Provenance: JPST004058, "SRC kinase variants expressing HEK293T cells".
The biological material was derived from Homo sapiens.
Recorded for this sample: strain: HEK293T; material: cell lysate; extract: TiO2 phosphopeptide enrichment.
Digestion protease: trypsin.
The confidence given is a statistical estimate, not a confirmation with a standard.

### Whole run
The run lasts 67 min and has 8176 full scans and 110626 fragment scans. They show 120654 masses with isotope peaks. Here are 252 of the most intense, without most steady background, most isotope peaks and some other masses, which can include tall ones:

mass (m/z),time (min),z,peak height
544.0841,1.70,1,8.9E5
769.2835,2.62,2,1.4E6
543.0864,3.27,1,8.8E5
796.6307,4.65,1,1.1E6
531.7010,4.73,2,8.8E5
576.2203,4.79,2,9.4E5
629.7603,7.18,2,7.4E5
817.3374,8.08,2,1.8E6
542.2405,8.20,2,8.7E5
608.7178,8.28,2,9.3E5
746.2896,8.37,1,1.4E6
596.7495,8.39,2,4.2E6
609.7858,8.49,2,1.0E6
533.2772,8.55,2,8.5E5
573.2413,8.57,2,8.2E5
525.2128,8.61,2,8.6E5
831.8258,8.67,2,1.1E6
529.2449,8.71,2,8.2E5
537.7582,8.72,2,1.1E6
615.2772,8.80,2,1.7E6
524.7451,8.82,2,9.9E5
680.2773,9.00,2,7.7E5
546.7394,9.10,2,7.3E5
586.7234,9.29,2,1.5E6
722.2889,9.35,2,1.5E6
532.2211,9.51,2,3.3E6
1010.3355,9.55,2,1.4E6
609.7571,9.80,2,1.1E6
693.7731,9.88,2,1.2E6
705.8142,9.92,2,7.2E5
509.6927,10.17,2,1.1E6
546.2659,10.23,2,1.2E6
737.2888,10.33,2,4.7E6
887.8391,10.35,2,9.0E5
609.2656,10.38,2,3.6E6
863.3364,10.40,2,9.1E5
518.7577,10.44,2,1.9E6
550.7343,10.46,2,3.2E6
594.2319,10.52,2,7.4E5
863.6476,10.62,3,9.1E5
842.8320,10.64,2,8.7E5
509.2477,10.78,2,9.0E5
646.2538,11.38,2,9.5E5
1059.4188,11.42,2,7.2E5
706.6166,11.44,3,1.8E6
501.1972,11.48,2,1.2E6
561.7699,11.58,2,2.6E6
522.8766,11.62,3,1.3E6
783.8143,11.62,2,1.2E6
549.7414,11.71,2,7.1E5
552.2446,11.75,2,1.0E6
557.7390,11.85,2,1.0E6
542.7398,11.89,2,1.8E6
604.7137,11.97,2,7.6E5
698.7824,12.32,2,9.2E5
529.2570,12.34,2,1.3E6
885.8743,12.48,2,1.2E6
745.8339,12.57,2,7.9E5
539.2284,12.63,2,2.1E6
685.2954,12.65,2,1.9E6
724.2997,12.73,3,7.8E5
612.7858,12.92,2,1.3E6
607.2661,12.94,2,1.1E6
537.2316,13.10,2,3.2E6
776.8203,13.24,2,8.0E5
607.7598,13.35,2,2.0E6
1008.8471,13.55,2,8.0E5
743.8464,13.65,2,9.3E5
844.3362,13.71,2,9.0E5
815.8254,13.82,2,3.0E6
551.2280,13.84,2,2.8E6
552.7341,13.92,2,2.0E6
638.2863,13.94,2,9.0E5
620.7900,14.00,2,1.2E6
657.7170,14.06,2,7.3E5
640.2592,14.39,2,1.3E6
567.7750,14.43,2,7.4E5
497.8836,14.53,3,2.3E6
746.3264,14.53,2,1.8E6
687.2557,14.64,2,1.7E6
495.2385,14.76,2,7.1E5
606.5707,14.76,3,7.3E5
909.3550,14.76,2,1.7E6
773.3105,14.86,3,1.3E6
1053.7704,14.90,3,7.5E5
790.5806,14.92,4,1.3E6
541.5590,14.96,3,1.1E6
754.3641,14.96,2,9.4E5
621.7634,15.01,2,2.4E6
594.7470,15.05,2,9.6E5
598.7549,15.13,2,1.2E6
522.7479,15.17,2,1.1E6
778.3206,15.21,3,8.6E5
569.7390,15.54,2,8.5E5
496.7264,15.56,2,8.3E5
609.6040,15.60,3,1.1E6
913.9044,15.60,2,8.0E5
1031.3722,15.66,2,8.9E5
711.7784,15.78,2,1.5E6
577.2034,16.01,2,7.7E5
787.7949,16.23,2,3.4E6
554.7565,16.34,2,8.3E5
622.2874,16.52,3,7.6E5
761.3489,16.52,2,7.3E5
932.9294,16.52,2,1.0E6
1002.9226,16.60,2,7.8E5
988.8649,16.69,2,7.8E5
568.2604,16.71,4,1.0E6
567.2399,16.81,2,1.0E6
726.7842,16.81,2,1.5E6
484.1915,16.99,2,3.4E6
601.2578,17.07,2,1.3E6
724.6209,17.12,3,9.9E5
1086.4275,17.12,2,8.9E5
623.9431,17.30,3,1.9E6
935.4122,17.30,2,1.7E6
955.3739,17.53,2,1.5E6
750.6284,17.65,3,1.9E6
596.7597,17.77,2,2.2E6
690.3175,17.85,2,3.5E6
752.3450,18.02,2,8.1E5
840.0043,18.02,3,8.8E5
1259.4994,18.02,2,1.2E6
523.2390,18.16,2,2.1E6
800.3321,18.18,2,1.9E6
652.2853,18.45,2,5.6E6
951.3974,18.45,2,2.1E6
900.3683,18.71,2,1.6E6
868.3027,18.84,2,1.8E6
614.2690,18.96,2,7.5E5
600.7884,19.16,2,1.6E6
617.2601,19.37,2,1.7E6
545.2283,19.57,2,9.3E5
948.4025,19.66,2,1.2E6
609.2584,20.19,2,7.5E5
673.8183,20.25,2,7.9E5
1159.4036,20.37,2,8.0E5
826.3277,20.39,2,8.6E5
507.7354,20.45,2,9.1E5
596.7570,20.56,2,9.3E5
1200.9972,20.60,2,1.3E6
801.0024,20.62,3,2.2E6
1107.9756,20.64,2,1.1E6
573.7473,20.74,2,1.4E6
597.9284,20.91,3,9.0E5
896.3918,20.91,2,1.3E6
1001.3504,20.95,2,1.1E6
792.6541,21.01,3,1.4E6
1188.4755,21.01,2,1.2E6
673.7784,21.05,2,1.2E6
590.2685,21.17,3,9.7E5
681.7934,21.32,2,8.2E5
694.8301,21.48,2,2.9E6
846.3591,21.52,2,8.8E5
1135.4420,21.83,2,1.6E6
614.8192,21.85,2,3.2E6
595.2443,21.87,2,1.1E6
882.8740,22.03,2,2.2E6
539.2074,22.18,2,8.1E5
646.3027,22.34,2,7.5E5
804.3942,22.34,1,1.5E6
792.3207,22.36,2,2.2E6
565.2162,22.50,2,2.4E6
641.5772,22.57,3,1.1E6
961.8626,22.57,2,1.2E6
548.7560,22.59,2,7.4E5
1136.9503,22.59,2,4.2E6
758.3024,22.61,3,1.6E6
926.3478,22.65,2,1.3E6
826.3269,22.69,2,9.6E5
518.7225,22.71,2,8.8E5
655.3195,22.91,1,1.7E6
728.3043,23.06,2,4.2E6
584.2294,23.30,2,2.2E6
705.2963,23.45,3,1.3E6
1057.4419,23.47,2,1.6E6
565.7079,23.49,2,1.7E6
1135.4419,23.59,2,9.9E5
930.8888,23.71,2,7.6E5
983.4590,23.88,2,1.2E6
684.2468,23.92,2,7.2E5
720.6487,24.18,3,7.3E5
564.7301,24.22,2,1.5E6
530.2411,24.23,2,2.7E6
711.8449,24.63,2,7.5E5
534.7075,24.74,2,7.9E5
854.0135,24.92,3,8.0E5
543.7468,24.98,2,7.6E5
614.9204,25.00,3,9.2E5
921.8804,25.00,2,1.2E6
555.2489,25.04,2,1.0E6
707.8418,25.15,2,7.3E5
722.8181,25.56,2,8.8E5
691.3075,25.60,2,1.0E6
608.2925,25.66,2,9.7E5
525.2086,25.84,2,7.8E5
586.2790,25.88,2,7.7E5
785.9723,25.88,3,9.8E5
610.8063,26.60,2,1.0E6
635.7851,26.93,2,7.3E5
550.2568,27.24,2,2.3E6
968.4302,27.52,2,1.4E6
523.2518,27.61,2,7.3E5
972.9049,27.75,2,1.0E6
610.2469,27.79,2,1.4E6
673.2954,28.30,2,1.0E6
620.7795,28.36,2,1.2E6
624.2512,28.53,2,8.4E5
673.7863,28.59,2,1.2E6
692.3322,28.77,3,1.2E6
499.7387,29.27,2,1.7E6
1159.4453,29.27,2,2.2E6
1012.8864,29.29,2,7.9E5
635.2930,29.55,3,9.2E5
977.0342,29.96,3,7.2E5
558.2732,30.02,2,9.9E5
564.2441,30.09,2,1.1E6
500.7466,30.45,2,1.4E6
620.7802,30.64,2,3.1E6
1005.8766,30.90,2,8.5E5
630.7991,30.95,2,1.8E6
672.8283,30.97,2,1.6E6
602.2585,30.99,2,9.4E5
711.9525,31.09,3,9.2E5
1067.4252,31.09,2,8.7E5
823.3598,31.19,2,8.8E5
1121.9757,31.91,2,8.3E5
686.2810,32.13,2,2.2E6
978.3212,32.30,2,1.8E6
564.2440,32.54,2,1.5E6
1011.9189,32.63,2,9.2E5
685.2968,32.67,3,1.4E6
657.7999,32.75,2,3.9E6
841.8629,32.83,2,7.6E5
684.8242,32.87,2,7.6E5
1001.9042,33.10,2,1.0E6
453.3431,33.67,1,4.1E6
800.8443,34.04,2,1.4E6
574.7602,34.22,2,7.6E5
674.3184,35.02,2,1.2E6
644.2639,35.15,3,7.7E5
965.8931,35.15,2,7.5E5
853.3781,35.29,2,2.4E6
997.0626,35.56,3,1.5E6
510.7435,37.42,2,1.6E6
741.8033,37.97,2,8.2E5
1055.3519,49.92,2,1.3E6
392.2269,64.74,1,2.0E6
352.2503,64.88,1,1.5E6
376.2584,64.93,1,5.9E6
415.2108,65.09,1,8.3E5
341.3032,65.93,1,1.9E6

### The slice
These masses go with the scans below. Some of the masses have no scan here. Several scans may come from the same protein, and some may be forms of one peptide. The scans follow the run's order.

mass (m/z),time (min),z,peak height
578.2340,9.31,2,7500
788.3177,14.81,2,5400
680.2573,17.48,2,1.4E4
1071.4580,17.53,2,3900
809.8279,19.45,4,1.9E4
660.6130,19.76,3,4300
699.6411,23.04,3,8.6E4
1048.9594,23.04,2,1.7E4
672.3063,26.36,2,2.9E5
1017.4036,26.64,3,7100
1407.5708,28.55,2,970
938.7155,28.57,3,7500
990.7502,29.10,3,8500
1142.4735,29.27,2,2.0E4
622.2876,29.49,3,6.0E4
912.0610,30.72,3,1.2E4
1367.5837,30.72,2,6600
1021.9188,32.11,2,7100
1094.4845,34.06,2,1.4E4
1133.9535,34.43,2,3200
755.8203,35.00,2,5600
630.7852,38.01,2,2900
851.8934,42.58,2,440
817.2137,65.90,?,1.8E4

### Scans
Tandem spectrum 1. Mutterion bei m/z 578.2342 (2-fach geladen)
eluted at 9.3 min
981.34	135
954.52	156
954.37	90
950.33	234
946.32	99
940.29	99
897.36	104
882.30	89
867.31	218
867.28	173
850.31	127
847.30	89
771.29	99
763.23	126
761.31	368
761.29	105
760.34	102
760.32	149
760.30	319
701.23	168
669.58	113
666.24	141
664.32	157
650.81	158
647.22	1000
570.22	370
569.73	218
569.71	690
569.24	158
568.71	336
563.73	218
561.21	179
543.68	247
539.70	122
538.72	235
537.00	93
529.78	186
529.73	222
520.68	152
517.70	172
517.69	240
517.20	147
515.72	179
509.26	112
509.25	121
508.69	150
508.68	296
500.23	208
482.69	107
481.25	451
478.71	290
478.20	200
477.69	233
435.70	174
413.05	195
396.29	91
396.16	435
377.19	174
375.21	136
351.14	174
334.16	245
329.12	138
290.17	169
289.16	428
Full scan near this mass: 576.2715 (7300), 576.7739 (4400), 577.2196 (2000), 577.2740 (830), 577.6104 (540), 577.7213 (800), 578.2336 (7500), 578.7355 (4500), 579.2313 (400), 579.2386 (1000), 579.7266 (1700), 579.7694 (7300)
Peptide candidates:
- SNGHIY[+79.9663]DNR	99%
Annotated peaks: 289.16 -> y2 | 647.22 -> y4 | 760.30 -> y5 | 897.36 -> y6 | 954.37 -> y7 | 477.69 -> y7 2+ | 396.16 -> b4 | 509.25 -> b5 | 867.31 -> b7 | 981.34 -> b8 | 481.25 -> a5 | 569.24 -> p-H2O 2+ | 569.71 -> p-NH3 2+

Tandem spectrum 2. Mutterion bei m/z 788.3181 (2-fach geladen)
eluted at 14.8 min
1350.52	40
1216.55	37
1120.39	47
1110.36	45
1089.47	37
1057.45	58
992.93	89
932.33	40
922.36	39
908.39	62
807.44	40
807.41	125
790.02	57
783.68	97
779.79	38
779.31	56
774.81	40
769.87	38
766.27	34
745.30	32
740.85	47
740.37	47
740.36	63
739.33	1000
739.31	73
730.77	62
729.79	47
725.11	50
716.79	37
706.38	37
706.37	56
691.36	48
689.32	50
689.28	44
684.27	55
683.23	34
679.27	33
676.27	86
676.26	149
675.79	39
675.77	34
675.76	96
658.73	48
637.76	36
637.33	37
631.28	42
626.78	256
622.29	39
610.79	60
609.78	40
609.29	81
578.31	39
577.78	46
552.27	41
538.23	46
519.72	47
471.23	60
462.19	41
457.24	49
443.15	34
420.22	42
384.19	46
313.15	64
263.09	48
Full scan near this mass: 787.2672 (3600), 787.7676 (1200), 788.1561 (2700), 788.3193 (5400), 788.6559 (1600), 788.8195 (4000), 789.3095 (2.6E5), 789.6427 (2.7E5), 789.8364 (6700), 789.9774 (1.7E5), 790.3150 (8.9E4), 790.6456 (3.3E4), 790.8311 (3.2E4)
Peptide candidates:
- MEEETEVRES[+79.9663]EK	85%
- MEEET[+79.9663]EVRESEK	5%
The site of the modification is ambiguous.
Annotated peaks, assuming the first: 443.15 -> y3 | 1057.45 -> y8 | 609.29 -> y10-H3PO4 2+ | 739.33 -> p-H3PO4 2+ | 779.31 -> p-H2O 2+ | 779.79 -> p-NH3 2+

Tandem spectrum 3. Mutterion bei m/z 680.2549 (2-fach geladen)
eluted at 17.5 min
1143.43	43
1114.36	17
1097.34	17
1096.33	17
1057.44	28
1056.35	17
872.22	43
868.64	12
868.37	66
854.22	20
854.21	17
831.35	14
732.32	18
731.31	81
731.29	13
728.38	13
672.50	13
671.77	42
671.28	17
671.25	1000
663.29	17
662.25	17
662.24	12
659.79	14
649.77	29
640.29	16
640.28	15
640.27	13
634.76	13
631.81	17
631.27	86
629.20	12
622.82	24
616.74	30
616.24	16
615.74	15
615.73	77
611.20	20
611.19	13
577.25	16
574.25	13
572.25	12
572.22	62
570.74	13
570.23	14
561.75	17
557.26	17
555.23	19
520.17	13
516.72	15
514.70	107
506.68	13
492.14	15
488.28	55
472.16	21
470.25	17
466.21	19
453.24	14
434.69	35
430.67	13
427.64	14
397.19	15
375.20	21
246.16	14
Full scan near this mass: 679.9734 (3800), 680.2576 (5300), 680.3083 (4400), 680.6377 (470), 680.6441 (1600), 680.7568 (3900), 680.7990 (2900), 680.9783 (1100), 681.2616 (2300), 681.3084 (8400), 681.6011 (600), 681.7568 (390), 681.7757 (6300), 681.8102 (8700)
Peptide candidates:
- ESDC[+57.0215]HY[+79.9663]LEAR	99%
Annotated peaks: 246.16 -> y2 | 375.20 -> y3 | 488.28 -> y4 | 731.31 -> y5 | 868.37 -> y6 | 434.69 -> y6 2+ | 514.70 -> y7 2+ | 1143.43 -> y8 | 572.22 -> y8 2+ | 615.73 -> y9 2+ | 492.14 -> b4 | 629.20 -> b5 | 872.22 -> b6 | 1114.36 -> b8 | 611.19 -> b5-H2O | 854.22 -> b6-H2O | 1096.33 -> b8-H2O | 631.27 -> p-H3PO4 2+ | 671.25 -> p-H2O 2+ | 1097.34 -> b8-H2O M+1

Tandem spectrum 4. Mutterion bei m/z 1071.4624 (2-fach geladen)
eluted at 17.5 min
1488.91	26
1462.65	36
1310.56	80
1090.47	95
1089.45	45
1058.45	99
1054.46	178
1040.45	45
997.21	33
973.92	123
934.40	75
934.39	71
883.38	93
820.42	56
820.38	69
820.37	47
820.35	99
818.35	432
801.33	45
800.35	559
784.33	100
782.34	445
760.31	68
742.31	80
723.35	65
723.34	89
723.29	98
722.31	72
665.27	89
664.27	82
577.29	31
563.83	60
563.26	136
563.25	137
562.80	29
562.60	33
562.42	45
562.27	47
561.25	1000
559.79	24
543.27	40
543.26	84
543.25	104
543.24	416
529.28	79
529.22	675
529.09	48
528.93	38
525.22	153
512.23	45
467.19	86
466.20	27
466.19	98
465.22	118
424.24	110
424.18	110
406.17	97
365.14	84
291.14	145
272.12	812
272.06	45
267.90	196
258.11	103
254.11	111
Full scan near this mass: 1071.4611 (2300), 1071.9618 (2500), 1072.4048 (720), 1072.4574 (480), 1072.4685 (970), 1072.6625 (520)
Peptide candidates: unknown

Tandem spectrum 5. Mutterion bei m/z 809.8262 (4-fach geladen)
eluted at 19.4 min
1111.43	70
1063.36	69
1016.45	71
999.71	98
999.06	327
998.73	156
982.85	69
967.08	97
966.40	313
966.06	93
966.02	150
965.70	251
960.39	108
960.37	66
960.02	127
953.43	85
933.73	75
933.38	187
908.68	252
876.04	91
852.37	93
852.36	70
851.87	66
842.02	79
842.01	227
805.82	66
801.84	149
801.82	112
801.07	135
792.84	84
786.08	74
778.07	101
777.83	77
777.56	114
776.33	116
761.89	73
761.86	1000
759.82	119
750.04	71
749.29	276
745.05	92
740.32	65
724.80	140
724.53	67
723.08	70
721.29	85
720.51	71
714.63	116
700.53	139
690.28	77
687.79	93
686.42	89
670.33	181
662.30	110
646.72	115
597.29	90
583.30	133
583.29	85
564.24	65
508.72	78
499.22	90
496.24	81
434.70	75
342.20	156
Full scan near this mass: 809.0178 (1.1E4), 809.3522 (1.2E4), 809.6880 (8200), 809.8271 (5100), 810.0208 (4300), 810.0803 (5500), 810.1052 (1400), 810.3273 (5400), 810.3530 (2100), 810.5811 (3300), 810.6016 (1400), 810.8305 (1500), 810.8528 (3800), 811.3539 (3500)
Peptide candidates:
- ELVGDTGS[+79.9663]QEGDHEPSGSETEEDTSSSPHR	45%
- ELVGDTGSQEGDHEPS[+79.9663]GSETEEDTSSSPHR	20%
- ELVGDT[+79.9663]GSQEGDHEPSGSETEEDTSSSPHR	15%
The site of the modification is ambiguous.
Annotated peaks, assuming the first: 583.30 -> y5 | 670.33 -> y6 | 687.79 -> y12 2+ | 759.82 -> y14 2+ | 851.87 -> y16 2+ | 965.70 -> y27 3+ | 724.53 -> y27 4+ | 998.73 -> y28 3+ | 749.29 -> y28 4+ | 342.20 -> b3 | 1111.43 -> b21 2+ | 434.70 -> y8-H2O 2+ | 499.22 -> y9-H2O 2+ | 564.24 -> y10-NH3 2+ | 496.24 -> b5-H2O | 597.29 -> b6-H2O | 852.37 -> y16 2+ M+1 | 999.06 -> y28 3+ M+1

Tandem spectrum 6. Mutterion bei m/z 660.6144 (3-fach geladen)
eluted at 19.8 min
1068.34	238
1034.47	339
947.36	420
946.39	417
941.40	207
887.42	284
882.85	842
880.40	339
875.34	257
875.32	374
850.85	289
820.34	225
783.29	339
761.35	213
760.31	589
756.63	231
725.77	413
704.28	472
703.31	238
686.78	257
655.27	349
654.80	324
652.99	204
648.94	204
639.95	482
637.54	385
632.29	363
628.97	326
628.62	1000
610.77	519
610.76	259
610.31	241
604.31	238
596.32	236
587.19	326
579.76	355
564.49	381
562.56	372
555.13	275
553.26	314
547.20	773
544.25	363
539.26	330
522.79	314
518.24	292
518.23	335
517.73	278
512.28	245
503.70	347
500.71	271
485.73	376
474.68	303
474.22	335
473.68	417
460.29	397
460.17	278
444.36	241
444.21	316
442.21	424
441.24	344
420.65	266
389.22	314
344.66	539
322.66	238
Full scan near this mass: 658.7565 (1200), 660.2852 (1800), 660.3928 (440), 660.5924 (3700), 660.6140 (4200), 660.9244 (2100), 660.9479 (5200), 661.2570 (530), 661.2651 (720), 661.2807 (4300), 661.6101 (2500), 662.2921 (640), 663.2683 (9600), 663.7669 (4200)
Peptide candidates:
- SKPGAAM[+15.9949]VEM[+15.9949]ADGY[+79.9663]AVDR	90%
Annotated peaks: 389.22 -> y3 | 760.31 -> y6 | 875.32 -> y7 | 473.68 -> y8 2+ | 547.20 -> y9 2+ | 882.85 -> y16 2+ | 441.24 -> b5 | 512.28 -> b6 | 887.42 -> b9 | 444.21 -> b9 2+ | 1034.47 -> b10 | 517.73 -> b10 2+ | 553.26 -> b11 2+ | 610.77 -> b12 2+ | 725.77 -> y12-H2O 2+ | 850.85 -> y16-CH4SO 2+ | 544.25 -> b11-H2O 2+ | 518.23 -> b10 2+ M+1

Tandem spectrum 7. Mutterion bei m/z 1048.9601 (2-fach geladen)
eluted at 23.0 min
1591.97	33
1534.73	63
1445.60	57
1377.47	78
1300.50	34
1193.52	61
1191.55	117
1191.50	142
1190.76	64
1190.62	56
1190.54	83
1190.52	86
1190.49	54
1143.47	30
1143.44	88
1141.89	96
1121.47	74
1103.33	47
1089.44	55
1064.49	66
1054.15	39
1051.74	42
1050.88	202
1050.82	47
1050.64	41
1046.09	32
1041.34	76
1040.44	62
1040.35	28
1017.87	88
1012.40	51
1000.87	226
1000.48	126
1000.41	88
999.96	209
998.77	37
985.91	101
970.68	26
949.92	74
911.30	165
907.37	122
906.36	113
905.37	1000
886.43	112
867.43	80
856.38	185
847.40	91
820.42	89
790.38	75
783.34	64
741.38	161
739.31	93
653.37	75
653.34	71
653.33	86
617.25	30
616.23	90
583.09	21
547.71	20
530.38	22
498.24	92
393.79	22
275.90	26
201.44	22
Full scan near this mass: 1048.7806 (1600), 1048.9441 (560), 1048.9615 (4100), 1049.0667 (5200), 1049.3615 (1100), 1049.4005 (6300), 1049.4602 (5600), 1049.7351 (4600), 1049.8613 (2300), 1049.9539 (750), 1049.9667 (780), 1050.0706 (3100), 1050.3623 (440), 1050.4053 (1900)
Peptide candidates:
- AQGEPVAGHES[+79.9663]PKIPY[+79.9663]EK	90%
Annotated peaks: 616.23 -> y4 | 1121.47 -> y8 | 856.38 -> y14 2+ | 653.33 -> b7 | 847.40 -> b9 | 1143.44 -> b11 | 617.25 -> y9-NH3 2+ | 999.96 -> p-H3PO4 2+ | 1040.44 -> p-NH3 2+

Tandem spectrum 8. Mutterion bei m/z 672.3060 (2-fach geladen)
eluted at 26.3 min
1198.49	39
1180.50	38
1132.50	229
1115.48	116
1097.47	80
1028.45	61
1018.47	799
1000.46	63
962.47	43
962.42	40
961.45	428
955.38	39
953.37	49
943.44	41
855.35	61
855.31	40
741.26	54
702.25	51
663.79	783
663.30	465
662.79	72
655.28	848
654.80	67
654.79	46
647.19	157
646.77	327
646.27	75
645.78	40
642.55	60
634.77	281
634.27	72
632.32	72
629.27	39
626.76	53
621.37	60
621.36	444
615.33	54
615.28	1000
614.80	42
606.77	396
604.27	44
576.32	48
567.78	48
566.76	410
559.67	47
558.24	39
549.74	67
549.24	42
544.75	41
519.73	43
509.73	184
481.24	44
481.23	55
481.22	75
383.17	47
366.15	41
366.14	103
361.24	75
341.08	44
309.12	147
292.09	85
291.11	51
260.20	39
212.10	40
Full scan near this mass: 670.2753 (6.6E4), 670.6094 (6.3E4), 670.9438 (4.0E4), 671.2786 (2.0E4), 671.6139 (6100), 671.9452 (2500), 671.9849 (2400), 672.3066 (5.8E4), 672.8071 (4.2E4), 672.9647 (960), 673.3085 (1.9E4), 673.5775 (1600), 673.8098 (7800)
Peptide candidates:
- NPNGPY[+79.9663]PYTLK	98%
Annotated peaks: 260.20 -> y2 | 361.24 -> y3 | 621.36 -> y5 | 961.45 -> y7 | 481.23 -> y7 2+ | 1018.47 -> y8 | 509.73 -> y8 2+ | 1132.50 -> y9 | 566.76 -> y9 2+ | 615.28 -> y10 2+ | 383.17 -> b4 | 943.44 -> y7-H2O | 1000.46 -> y8-H2O | 1115.48 -> y9-NH3 | 558.24 -> y9-NH3 2+ | 606.77 -> y10-NH3 2+ | 309.12 -> b3-NH3 | 366.14 -> b4-NH3 | 663.30 -> p-H2O 2+ | 663.79 -> p-NH3 2+ | 702.25 -> internal PY[+79.9663]PYT

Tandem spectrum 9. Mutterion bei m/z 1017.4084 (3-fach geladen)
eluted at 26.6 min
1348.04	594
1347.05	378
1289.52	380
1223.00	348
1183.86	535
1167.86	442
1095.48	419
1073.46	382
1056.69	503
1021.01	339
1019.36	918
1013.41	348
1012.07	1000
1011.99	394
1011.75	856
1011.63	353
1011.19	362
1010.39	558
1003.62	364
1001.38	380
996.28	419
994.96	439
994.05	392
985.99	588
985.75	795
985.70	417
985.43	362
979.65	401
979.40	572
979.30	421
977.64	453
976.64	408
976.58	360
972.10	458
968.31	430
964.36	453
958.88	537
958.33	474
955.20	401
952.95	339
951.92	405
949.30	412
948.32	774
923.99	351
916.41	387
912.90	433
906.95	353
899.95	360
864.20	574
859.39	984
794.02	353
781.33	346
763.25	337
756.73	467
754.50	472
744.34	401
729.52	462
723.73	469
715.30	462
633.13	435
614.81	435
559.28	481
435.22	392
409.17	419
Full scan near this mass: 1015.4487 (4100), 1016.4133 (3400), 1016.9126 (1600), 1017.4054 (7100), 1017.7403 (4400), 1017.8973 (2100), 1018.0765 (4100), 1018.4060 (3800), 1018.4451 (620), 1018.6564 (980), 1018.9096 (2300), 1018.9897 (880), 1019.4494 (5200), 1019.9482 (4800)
Peptide candidates:
- NDQDTWDY[+79.9663]TNPNLSGQGDPGS[+79.9663]NPNKR	30%
- NDQDTWDY[+79.9663]TNPNLS[+79.9663]GQGDPGSNPNKR	20%
The site of the modification is ambiguous.
Annotated peaks, assuming the first: 859.39 -> y16 2+ | 916.41 -> y17 2+ | 1289.52 -> y22 2+ | 1347.05 -> y23 2+

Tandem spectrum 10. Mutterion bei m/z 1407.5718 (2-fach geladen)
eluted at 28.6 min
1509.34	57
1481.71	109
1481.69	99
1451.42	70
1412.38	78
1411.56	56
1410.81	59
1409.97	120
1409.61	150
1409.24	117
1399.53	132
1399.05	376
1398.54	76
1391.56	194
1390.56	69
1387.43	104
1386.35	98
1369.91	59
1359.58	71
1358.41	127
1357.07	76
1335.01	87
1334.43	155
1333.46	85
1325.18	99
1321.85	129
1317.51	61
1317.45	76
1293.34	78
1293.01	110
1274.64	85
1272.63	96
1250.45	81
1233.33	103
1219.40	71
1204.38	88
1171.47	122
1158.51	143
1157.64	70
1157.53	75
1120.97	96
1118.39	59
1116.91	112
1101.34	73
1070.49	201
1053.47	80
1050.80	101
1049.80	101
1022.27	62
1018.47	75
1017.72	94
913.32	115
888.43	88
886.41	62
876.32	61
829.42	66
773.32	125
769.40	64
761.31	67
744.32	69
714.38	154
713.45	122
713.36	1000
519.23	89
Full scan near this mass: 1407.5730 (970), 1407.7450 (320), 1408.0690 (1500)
Peptide candidates:
- NDQDTWDY[+79.9663]TNPNLSGQGDPGSNPNK	85%
Annotated peaks: 713.36 -> y7 | 1070.49 -> y11 | 1157.53 -> y12 | 1481.69 -> y15 | 1120.97 -> y20 2+ | 1293.01 -> y23 2+ | 1219.40 -> b9 | 1333.46 -> b10 | 1053.47 -> y11-NH3 | 1101.34 -> b8-NH3 | 1398.54 -> p-H2O 2+ | 1399.05 -> p-NH3 2+

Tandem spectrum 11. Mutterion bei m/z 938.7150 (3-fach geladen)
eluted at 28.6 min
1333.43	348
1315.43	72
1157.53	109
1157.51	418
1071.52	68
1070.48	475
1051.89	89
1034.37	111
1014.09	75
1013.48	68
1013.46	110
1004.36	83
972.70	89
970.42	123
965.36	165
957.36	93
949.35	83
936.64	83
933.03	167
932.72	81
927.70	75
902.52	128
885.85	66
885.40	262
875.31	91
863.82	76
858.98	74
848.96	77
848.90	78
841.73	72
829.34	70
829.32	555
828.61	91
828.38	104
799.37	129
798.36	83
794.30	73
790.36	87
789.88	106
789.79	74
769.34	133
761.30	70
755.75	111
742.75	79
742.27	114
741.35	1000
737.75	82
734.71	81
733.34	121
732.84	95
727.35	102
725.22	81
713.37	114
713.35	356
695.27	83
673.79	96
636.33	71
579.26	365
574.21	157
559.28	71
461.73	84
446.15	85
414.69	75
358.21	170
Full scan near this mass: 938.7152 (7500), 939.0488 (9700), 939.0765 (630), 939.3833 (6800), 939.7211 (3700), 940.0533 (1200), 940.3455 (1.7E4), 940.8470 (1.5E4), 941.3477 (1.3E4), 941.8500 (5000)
Same neutral mass as scan 10, at another charge and at about the same time. The peaks in common include scan 10's b10, y7, y11 and y12.
Peptide candidates:
- NDQDTWDY[+79.9663]TNPNLSGQGDPGSNPNK	99%
Annotated peaks: 358.21 -> y3 | 559.28 -> y5 | 713.35 -> y7 | 828.38 -> y8 | 414.69 -> y8 2+ | 885.40 -> y9 | 1013.46 -> y10 | 1070.48 -> y11 | 1157.51 -> y12 | 579.26 -> y12 2+ | 741.35 -> y15 2+ | 798.36 -> y16 2+ | 848.90 -> y17 2+ | 574.21 -> b5 | 875.31 -> b7 | 1333.43 -> b10 | 732.84 -> y15-NH3 2+ | 742.27 -> b6-H2O | 1315.43 -> b10-H2O | 932.72 -> p-H2O 3+ | 933.03 -> p-NH3 3+ | 733.34 -> y15-NH3 2+ M+1

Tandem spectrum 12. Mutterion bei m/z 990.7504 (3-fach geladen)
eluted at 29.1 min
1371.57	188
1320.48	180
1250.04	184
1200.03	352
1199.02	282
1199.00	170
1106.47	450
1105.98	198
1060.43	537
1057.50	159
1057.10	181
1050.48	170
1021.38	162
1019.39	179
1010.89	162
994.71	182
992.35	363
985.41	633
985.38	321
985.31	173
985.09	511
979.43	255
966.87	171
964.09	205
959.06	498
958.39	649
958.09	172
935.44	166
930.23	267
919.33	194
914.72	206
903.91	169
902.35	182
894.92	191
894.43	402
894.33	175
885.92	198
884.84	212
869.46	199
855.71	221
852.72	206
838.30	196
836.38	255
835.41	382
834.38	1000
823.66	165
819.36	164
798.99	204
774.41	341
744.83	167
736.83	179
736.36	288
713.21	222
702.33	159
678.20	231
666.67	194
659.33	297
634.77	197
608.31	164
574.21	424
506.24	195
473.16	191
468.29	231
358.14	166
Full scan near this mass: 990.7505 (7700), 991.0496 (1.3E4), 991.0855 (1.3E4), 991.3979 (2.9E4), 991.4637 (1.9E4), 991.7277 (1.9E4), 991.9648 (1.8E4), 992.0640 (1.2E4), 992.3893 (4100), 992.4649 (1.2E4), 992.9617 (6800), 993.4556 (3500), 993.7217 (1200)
Peptide candidates:
- NDQDTWDYTNPNLS[+79.9663]GQGDPGSNPNKR	30%
- NDQDTWDY[+79.9663]TNPNLSGQGDPGSNPNKR	25%
The site of the modification is ambiguous.
Annotated peaks, assuming the first: 869.46 -> y8 | 1105.98 -> y20 2+ | 1199.02 -> y21 2+ | 358.14 -> b3 | 473.16 -> b4 | 574.21 -> b5 | 744.83 -> y14-H2O 2+ | 958.09 -> p-H3PO4 3+

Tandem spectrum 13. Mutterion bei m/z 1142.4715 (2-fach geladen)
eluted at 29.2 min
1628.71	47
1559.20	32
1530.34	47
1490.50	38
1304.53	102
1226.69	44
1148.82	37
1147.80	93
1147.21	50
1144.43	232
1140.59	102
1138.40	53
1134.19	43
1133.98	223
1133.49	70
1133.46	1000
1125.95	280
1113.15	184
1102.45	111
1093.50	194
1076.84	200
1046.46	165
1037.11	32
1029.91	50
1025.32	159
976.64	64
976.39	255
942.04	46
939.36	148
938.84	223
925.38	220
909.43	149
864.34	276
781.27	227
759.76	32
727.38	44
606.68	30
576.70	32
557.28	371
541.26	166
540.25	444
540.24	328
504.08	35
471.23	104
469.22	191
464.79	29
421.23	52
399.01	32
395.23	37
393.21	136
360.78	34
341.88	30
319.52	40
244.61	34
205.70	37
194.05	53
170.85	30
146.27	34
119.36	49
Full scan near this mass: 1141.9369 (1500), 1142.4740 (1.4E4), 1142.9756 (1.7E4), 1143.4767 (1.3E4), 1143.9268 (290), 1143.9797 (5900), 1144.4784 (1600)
Peptide candidates:
- QPAIM[+15.9949]PGQSYGLEDGSC[+57.0215]SY[+79.9663]K	60%
- QPAIM[+15.9949]PGQSYGLEDGSC[+57.0215]S[+79.9663]YK	20%
- QPAIM[+15.9949]PGQSYGLEDGS[+79.9663]C[+57.0215]SYK	10%
The site of the modification is ambiguous.
Annotated peaks, assuming the first: 781.27 -> y6 | 1025.32 -> y8 | 1138.40 -> y9 | 864.34 -> y15 2+ | 1029.91 -> y18 2+ | 557.28 -> b5 | 393.21 -> b4-NH3 | 540.25 -> b5-NH3 | 1093.50 -> p-H3PO4 2+ | 1133.46 -> p-H2O 2+ | 1133.98 -> p-NH3 2+

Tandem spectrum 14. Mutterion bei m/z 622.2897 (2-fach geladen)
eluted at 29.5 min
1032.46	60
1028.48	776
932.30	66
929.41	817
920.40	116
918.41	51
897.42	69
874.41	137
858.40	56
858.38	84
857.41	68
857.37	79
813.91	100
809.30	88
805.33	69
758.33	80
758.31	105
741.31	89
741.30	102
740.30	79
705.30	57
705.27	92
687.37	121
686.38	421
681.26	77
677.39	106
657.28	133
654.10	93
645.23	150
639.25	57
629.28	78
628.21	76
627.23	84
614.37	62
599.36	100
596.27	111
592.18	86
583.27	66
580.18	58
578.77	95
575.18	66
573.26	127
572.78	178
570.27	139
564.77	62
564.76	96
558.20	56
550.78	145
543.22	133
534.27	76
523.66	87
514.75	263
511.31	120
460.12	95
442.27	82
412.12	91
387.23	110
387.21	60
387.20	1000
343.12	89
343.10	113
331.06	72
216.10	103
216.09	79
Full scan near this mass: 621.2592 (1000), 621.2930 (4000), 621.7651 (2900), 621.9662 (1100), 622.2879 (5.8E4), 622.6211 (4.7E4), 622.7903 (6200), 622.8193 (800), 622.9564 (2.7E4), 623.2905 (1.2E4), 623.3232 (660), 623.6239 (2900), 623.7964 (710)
Peptide candidates:
- SQVY[+79.9663]SLVPDR	99%
Annotated peaks: 387.20 -> y3 | 599.36 -> y5 | 686.38 -> y6 | 929.41 -> y7 | 1028.48 -> y8 | 514.75 -> y8 2+ | 578.77 -> y9 2+ | 216.09 -> b2 | 558.20 -> b4 | 645.23 -> b5 | 758.31 -> b6 | 857.37 -> b7 | 570.27 -> y9-NH3 2+ | 628.21 -> b5-NH3 | 740.30 -> b6-H2O | 741.30 -> b6-NH3 | 343.10 -> internal VY[+79.9663] | 543.22 -> internal VY[+79.9663]SL | 858.38 -> b7 M+1

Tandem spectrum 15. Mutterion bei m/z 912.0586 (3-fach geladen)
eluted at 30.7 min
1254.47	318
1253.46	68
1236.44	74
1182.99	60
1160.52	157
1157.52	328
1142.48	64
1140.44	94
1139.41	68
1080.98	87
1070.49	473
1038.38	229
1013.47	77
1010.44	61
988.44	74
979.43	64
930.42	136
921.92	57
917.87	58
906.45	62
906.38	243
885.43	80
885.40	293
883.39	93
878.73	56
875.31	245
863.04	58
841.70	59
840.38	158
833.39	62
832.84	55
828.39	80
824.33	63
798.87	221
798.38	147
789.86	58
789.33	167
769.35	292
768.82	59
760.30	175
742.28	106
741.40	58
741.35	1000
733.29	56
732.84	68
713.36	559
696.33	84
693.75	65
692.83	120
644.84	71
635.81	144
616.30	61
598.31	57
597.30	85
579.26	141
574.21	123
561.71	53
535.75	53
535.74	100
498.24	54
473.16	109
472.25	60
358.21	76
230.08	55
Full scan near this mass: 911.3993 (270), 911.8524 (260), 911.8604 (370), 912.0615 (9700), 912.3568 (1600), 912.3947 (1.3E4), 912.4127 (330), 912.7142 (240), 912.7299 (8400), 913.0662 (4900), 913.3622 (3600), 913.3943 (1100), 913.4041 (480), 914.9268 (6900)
Compared with scan 11, the neutral mass is about 79.97 Da lighter. The peaks in common include scan 11's y8, y9, y10, y11, y12, y12 2+, y15 2+ and y16 2+. Shifted by that mass: scan 11's b10 to 1253.46.
Peptide candidates:
- NDQDTWDYTNPNLSGQGDPGSNPNK	99%
Annotated peaks: 358.21 -> y3 | 472.25 -> y4 | 616.30 -> y6 | 713.36 -> y7 | 828.39 -> y8 | 885.40 -> y9 | 1013.47 -> y10 | 1070.49 -> y11 | 535.75 -> y11 2+ | 1157.52 -> y12 | 579.26 -> y12 2+ | 635.81 -> y13 2+ | 692.83 -> y14 2+ | 741.35 -> y15 2+ | 798.38 -> y16 2+ | 930.42 -> y18 2+ | 1080.98 -> y20 2+ | 473.16 -> b4 | 574.21 -> b5 | 760.30 -> b6 | 875.31 -> b7 | 1038.38 -> b8 | 1139.41 -> b9 | 1253.46 -> b10 | 696.33 -> y7-NH3 | 498.24 -> y10-H2O 2+ | 732.84 -> y15-NH3 2+ | 789.86 -> y16-NH3 2+ | 840.38 -> y17-NH3 2+ | 921.92 -> y18-NH3 2+ | 979.43 -> y19-NH3 2+ | 742.28 -> b6-H2O | 1236.44 -> b10-NH3 | 906.38 -> p-NH3 3+ | 597.30 -> internal PNLSGQ | 798.87 -> y16 2+ M+1

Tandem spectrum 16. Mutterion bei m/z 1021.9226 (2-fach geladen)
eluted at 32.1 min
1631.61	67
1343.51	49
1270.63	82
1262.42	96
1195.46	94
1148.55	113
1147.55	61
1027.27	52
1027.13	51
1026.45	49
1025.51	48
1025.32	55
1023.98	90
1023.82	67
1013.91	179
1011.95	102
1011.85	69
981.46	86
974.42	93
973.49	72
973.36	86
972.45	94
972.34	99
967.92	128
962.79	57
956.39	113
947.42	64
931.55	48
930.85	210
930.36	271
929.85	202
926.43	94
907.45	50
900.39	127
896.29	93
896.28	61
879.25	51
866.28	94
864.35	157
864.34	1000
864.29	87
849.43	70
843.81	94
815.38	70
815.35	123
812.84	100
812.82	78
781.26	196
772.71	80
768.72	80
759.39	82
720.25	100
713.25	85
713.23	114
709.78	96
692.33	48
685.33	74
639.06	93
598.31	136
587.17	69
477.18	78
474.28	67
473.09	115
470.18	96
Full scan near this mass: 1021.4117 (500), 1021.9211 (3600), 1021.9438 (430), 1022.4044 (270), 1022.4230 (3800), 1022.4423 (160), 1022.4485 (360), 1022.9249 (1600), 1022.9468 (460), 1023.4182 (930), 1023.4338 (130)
Peptide candidates:
- AIMPGQSYGLEDGSC[+57.0215]S[+79.9663]YK	45%
- AIMPGQSYGLEDGSC[+57.0215]SY[+79.9663]K	45%
- AIMPGQSYGLEDGS[+79.9663]C[+57.0215]SYK	5%
The site of the modification is ambiguous.
Annotated peaks, assuming the first: 477.18 -> y3 | 781.26 -> y6 | 896.28 -> y7 | 1025.32 -> y8 | 1195.46 -> y10 | 864.34 -> y15 2+ | 929.85 -> y16 2+ | 598.31 -> b6 | 685.33 -> b7 | 1147.55 -> b11 | 879.25 -> y7-NH3 | 815.35 -> y15-H3PO4 2+ | 930.36 -> y16 2+ M+1

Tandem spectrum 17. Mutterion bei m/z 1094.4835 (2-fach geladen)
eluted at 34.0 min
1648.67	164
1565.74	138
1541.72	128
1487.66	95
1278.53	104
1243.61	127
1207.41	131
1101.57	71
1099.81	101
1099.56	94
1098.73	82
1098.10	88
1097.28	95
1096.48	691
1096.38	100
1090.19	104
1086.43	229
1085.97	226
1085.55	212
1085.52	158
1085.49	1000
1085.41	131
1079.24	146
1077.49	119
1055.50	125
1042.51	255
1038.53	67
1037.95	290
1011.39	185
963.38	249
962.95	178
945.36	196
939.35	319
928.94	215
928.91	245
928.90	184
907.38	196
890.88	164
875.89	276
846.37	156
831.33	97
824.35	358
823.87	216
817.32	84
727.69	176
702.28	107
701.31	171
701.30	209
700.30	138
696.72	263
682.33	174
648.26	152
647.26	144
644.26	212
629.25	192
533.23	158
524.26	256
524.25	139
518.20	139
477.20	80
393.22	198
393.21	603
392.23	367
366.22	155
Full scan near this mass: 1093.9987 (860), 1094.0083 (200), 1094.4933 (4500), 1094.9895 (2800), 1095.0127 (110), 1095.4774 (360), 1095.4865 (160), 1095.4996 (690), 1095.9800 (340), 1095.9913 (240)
Peptide candidates:
- QPAIMPGQSYGLEDGSC[+57.0215]SYK	90%
Annotated peaks: 644.26 -> y5 | 701.30 -> y6 | 945.36 -> y8 | 1278.53 -> y11 | 824.35 -> y15 2+ | 1243.61 -> b12 | 1487.66 -> b14 | 392.23 -> b4-H2O | 393.21 -> b4-NH3 | 524.25 -> b5-NH3 | 1055.50 -> b10-H2O | 1085.49 -> p-H2O 2+ | 1085.97 -> p-NH3 2+ | 533.23 -> internal PGQSY

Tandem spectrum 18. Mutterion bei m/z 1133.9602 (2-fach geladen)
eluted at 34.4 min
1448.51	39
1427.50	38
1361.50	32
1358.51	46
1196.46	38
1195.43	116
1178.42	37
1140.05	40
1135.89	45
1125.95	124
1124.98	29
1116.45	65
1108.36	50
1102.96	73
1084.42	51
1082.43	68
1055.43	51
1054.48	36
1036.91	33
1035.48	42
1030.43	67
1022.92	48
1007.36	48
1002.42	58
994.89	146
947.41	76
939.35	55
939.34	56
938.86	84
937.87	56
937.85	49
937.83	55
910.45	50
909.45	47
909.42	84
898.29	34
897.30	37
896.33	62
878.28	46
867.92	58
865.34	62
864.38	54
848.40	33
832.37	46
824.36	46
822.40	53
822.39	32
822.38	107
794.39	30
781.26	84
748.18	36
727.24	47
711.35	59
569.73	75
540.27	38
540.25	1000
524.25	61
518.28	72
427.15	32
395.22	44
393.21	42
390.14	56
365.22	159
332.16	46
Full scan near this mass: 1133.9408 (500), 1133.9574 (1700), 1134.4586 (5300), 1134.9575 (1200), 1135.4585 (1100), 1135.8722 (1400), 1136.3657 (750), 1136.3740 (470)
Peptide candidates:
- [-17.0265]-QPAIM[+15.9949]PGQSYGLEDGSC[+57.0215]SY[+79.9663]K	70%
- [-17.0265]-QPAIM[+15.9949]PGQSYGLEDGSC[+57.0215]S[+79.9663]YK	10%
- [-17.0265]-QPAIM[+15.9949]PGQSYGLEDGS[+79.9663]C[+57.0215]SYK	5%
The site of the modification is ambiguous.
Annotated peaks, assuming the first: 390.14 -> y2 | 781.26 -> y6 | 1195.43 -> y10 | 1358.51 -> y11 | 937.85 -> y16 2+ | 393.21 -> b4 | 540.25 -> b5 | 822.38 -> b8 | 909.42 -> b9 | 878.28 -> y7-H2O | 1178.42 -> y10-NH3 | 1427.50 -> y12-H2O | 1054.48 -> b10-H2O | 1055.43 -> b10-NH3 | 365.22 -> a4 | 794.39 -> a8 | 332.16 -> internal AIM[+15.9949]

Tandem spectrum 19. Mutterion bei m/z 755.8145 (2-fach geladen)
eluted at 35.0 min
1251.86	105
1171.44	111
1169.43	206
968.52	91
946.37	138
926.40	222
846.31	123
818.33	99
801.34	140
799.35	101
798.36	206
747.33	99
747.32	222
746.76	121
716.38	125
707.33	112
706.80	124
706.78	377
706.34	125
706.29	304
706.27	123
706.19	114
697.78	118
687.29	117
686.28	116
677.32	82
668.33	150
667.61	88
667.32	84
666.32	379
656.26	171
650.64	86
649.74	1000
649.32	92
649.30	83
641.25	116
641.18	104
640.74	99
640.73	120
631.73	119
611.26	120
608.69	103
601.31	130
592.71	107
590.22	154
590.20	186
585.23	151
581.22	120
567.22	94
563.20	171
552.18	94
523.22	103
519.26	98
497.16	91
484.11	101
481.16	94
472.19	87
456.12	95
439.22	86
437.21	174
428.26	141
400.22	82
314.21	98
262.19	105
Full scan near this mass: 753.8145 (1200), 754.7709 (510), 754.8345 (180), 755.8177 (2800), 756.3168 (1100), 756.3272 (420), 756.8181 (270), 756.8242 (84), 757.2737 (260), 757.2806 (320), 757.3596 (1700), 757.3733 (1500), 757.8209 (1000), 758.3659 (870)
Peptide candidates:
- VLEY[+79.9663]EMTQFDR	90%
Annotated peaks: 437.21 -> y3 | 666.32 -> y5 | 926.40 -> y7 | 1169.43 -> y8 | 649.74 -> y9 2+ | 706.29 -> y10 2+ | 585.23 -> b4 | 946.37 -> b7 | 649.30 -> y5-NH3 | 640.74 -> y9-H2O 2+ | 567.22 -> b4-H2O | 314.21 -> a3 | 641.25 -> y9-H2O 2+ M+1 | 706.78 -> y10 2+ M+1

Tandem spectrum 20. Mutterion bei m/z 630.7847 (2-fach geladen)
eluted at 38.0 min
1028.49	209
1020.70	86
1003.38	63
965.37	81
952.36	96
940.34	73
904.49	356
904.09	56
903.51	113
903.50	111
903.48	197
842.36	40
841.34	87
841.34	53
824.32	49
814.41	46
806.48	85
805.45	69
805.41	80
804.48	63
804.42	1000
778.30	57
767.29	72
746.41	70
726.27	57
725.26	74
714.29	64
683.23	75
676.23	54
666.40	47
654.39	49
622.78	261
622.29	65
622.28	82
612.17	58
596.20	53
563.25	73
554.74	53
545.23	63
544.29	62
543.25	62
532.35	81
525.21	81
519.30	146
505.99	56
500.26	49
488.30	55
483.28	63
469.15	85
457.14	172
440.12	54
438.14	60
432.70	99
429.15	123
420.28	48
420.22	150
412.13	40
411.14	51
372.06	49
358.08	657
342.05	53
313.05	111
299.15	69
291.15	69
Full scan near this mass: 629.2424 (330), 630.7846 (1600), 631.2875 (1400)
Peptide candidates:
- Y[+79.9663]NVGDLVWSK	90%
Annotated peaks: 420.22 -> y3 | 519.30 -> y4 | 804.42 -> y7 | 903.50 -> y8 | 358.08 -> b2 | 457.14 -> b3 | 841.34 -> b7 | 500.26 -> y9-H2O 2+ | 440.12 -> b3-NH3 | 612.17 -> b5-NH3 | 725.26 -> b6-NH3 | 824.32 -> b7-NH3 | 429.15 -> a3 | 622.28 -> p-NH3 2+

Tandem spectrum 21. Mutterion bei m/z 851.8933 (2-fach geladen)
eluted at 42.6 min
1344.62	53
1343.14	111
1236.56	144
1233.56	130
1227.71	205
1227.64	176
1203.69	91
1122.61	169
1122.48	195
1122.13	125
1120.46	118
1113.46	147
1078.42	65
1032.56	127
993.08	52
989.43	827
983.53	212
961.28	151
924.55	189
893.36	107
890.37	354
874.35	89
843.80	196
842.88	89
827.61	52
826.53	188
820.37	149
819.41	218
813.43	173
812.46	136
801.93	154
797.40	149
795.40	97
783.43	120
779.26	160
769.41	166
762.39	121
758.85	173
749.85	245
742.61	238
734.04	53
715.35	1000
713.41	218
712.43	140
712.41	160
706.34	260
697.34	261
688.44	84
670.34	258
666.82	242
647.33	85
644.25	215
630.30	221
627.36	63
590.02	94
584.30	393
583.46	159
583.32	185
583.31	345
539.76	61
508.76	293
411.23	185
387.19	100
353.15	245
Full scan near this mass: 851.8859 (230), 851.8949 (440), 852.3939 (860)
Peptide candidates:
- ADSPVLMVY[+79.9663]GLDQSK	99%
Annotated peaks: 647.33 -> y6 | 890.37 -> y7 | 989.43 -> y8 | 1120.46 -> y9 | 1233.56 -> y10 | 666.82 -> y11 2+ | 715.35 -> y12 2+ | 758.85 -> y13 2+ | 583.31 -> b6 | 1113.46 -> b10 | 630.30 -> y6-NH3 | 706.34 -> y12-H2O 2+ | 749.85 -> y13-H2O 2+ | 353.15 -> b4-H2O | 795.40 -> b8-H2O | 842.88 -> p-H2O 2+

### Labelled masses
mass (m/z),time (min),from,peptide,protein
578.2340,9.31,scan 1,SNGHIY[+79.9663]DNR,OGT
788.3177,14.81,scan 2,MEEETEVRES[+79.9663]EK (site uncertain),PNN
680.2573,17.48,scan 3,ESDC[+57.0215]HY[+79.9663]LEAR,CLK4
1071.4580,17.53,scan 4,not assigned,-
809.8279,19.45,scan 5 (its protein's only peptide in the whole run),ELVGDTGS[+79.9663]QEGDHEPSGSETEEDTSSSPHR (site uncertain),SMIM13 (rests on one peptide)
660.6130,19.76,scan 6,SKPGAAM[+15.9949]VEM[+15.9949]ADGY[+79.9663]AVDR,HNRNPL
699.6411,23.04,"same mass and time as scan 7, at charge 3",AQGEPVAGHES[+79.9663]PKIPY[+79.9663]EK,SEC31A
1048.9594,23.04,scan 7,AQGEPVAGHES[+79.9663]PKIPY[+79.9663]EK,SEC31A
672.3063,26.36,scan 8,NPNGPY[+79.9663]PYTLK,HNRNPL
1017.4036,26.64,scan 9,NDQDTWDY[+79.9663]TNPNLSGQGDPGS[+79.9663]NPNKR (only a guess),"HNRNPL, if the peptide is right"
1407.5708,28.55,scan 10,NDQDTWDY[+79.9663]TNPNLSGQGDPGSNPNK,HNRNPL
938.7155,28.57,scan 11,NDQDTWDY[+79.9663]TNPNLSGQGDPGSNPNK,HNRNPL
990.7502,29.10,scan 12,NDQDTWDYTNPNLS[+79.9663]GQGDPGSNPNKR (only a guess),"HNRNPL, if the peptide is right"
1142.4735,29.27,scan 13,QPAIM[+15.9949]PGQSYGLEDGSC[+57.0215]SY[+79.9663]K (site uncertain),HNRNPL
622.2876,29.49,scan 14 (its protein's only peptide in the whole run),SQVY[+79.9663]SLVPDR,WHR1 (rests on one peptide)
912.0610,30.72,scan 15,NDQDTWDYTNPNLSGQGDPGSNPNK,HNRNPL
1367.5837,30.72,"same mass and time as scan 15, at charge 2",NDQDTWDYTNPNLSGQGDPGSNPNK,HNRNPL
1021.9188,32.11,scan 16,AIMPGQSYGLEDGSC[+57.0215]S[+79.9663]YK (site uncertain),HNRNPL
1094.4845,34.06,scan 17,QPAIMPGQSYGLEDGSC[+57.0215]SYK,HNRNPL
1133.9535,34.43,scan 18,[-17.0265]-QPAIM[+15.9949]PGQSYGLEDGSC[+57.0215]SY[+79.9663]K (site uncertain),HNRNPL
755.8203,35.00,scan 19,VLEY[+79.9663]EMTQFDR,ANKRD50
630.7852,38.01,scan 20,Y[+79.9663]NVGDLVWSK,NSD2
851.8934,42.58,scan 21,ADSPVLMVY[+79.9663]GLDQSK,HNRNPL
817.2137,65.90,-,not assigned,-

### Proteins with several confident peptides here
- Scans 6, 8, 10, 11, 13, 15, 16, 17, 18 and 21: 6 peptides of Heterogeneous nuclear ribonucleoprotein L (HNRNPL, P14866). These scans cover residues 278-302, 379-393, 417-434, 456-475 and 569-579 of its 589 residues. Scans 9 and 12 may belong here too.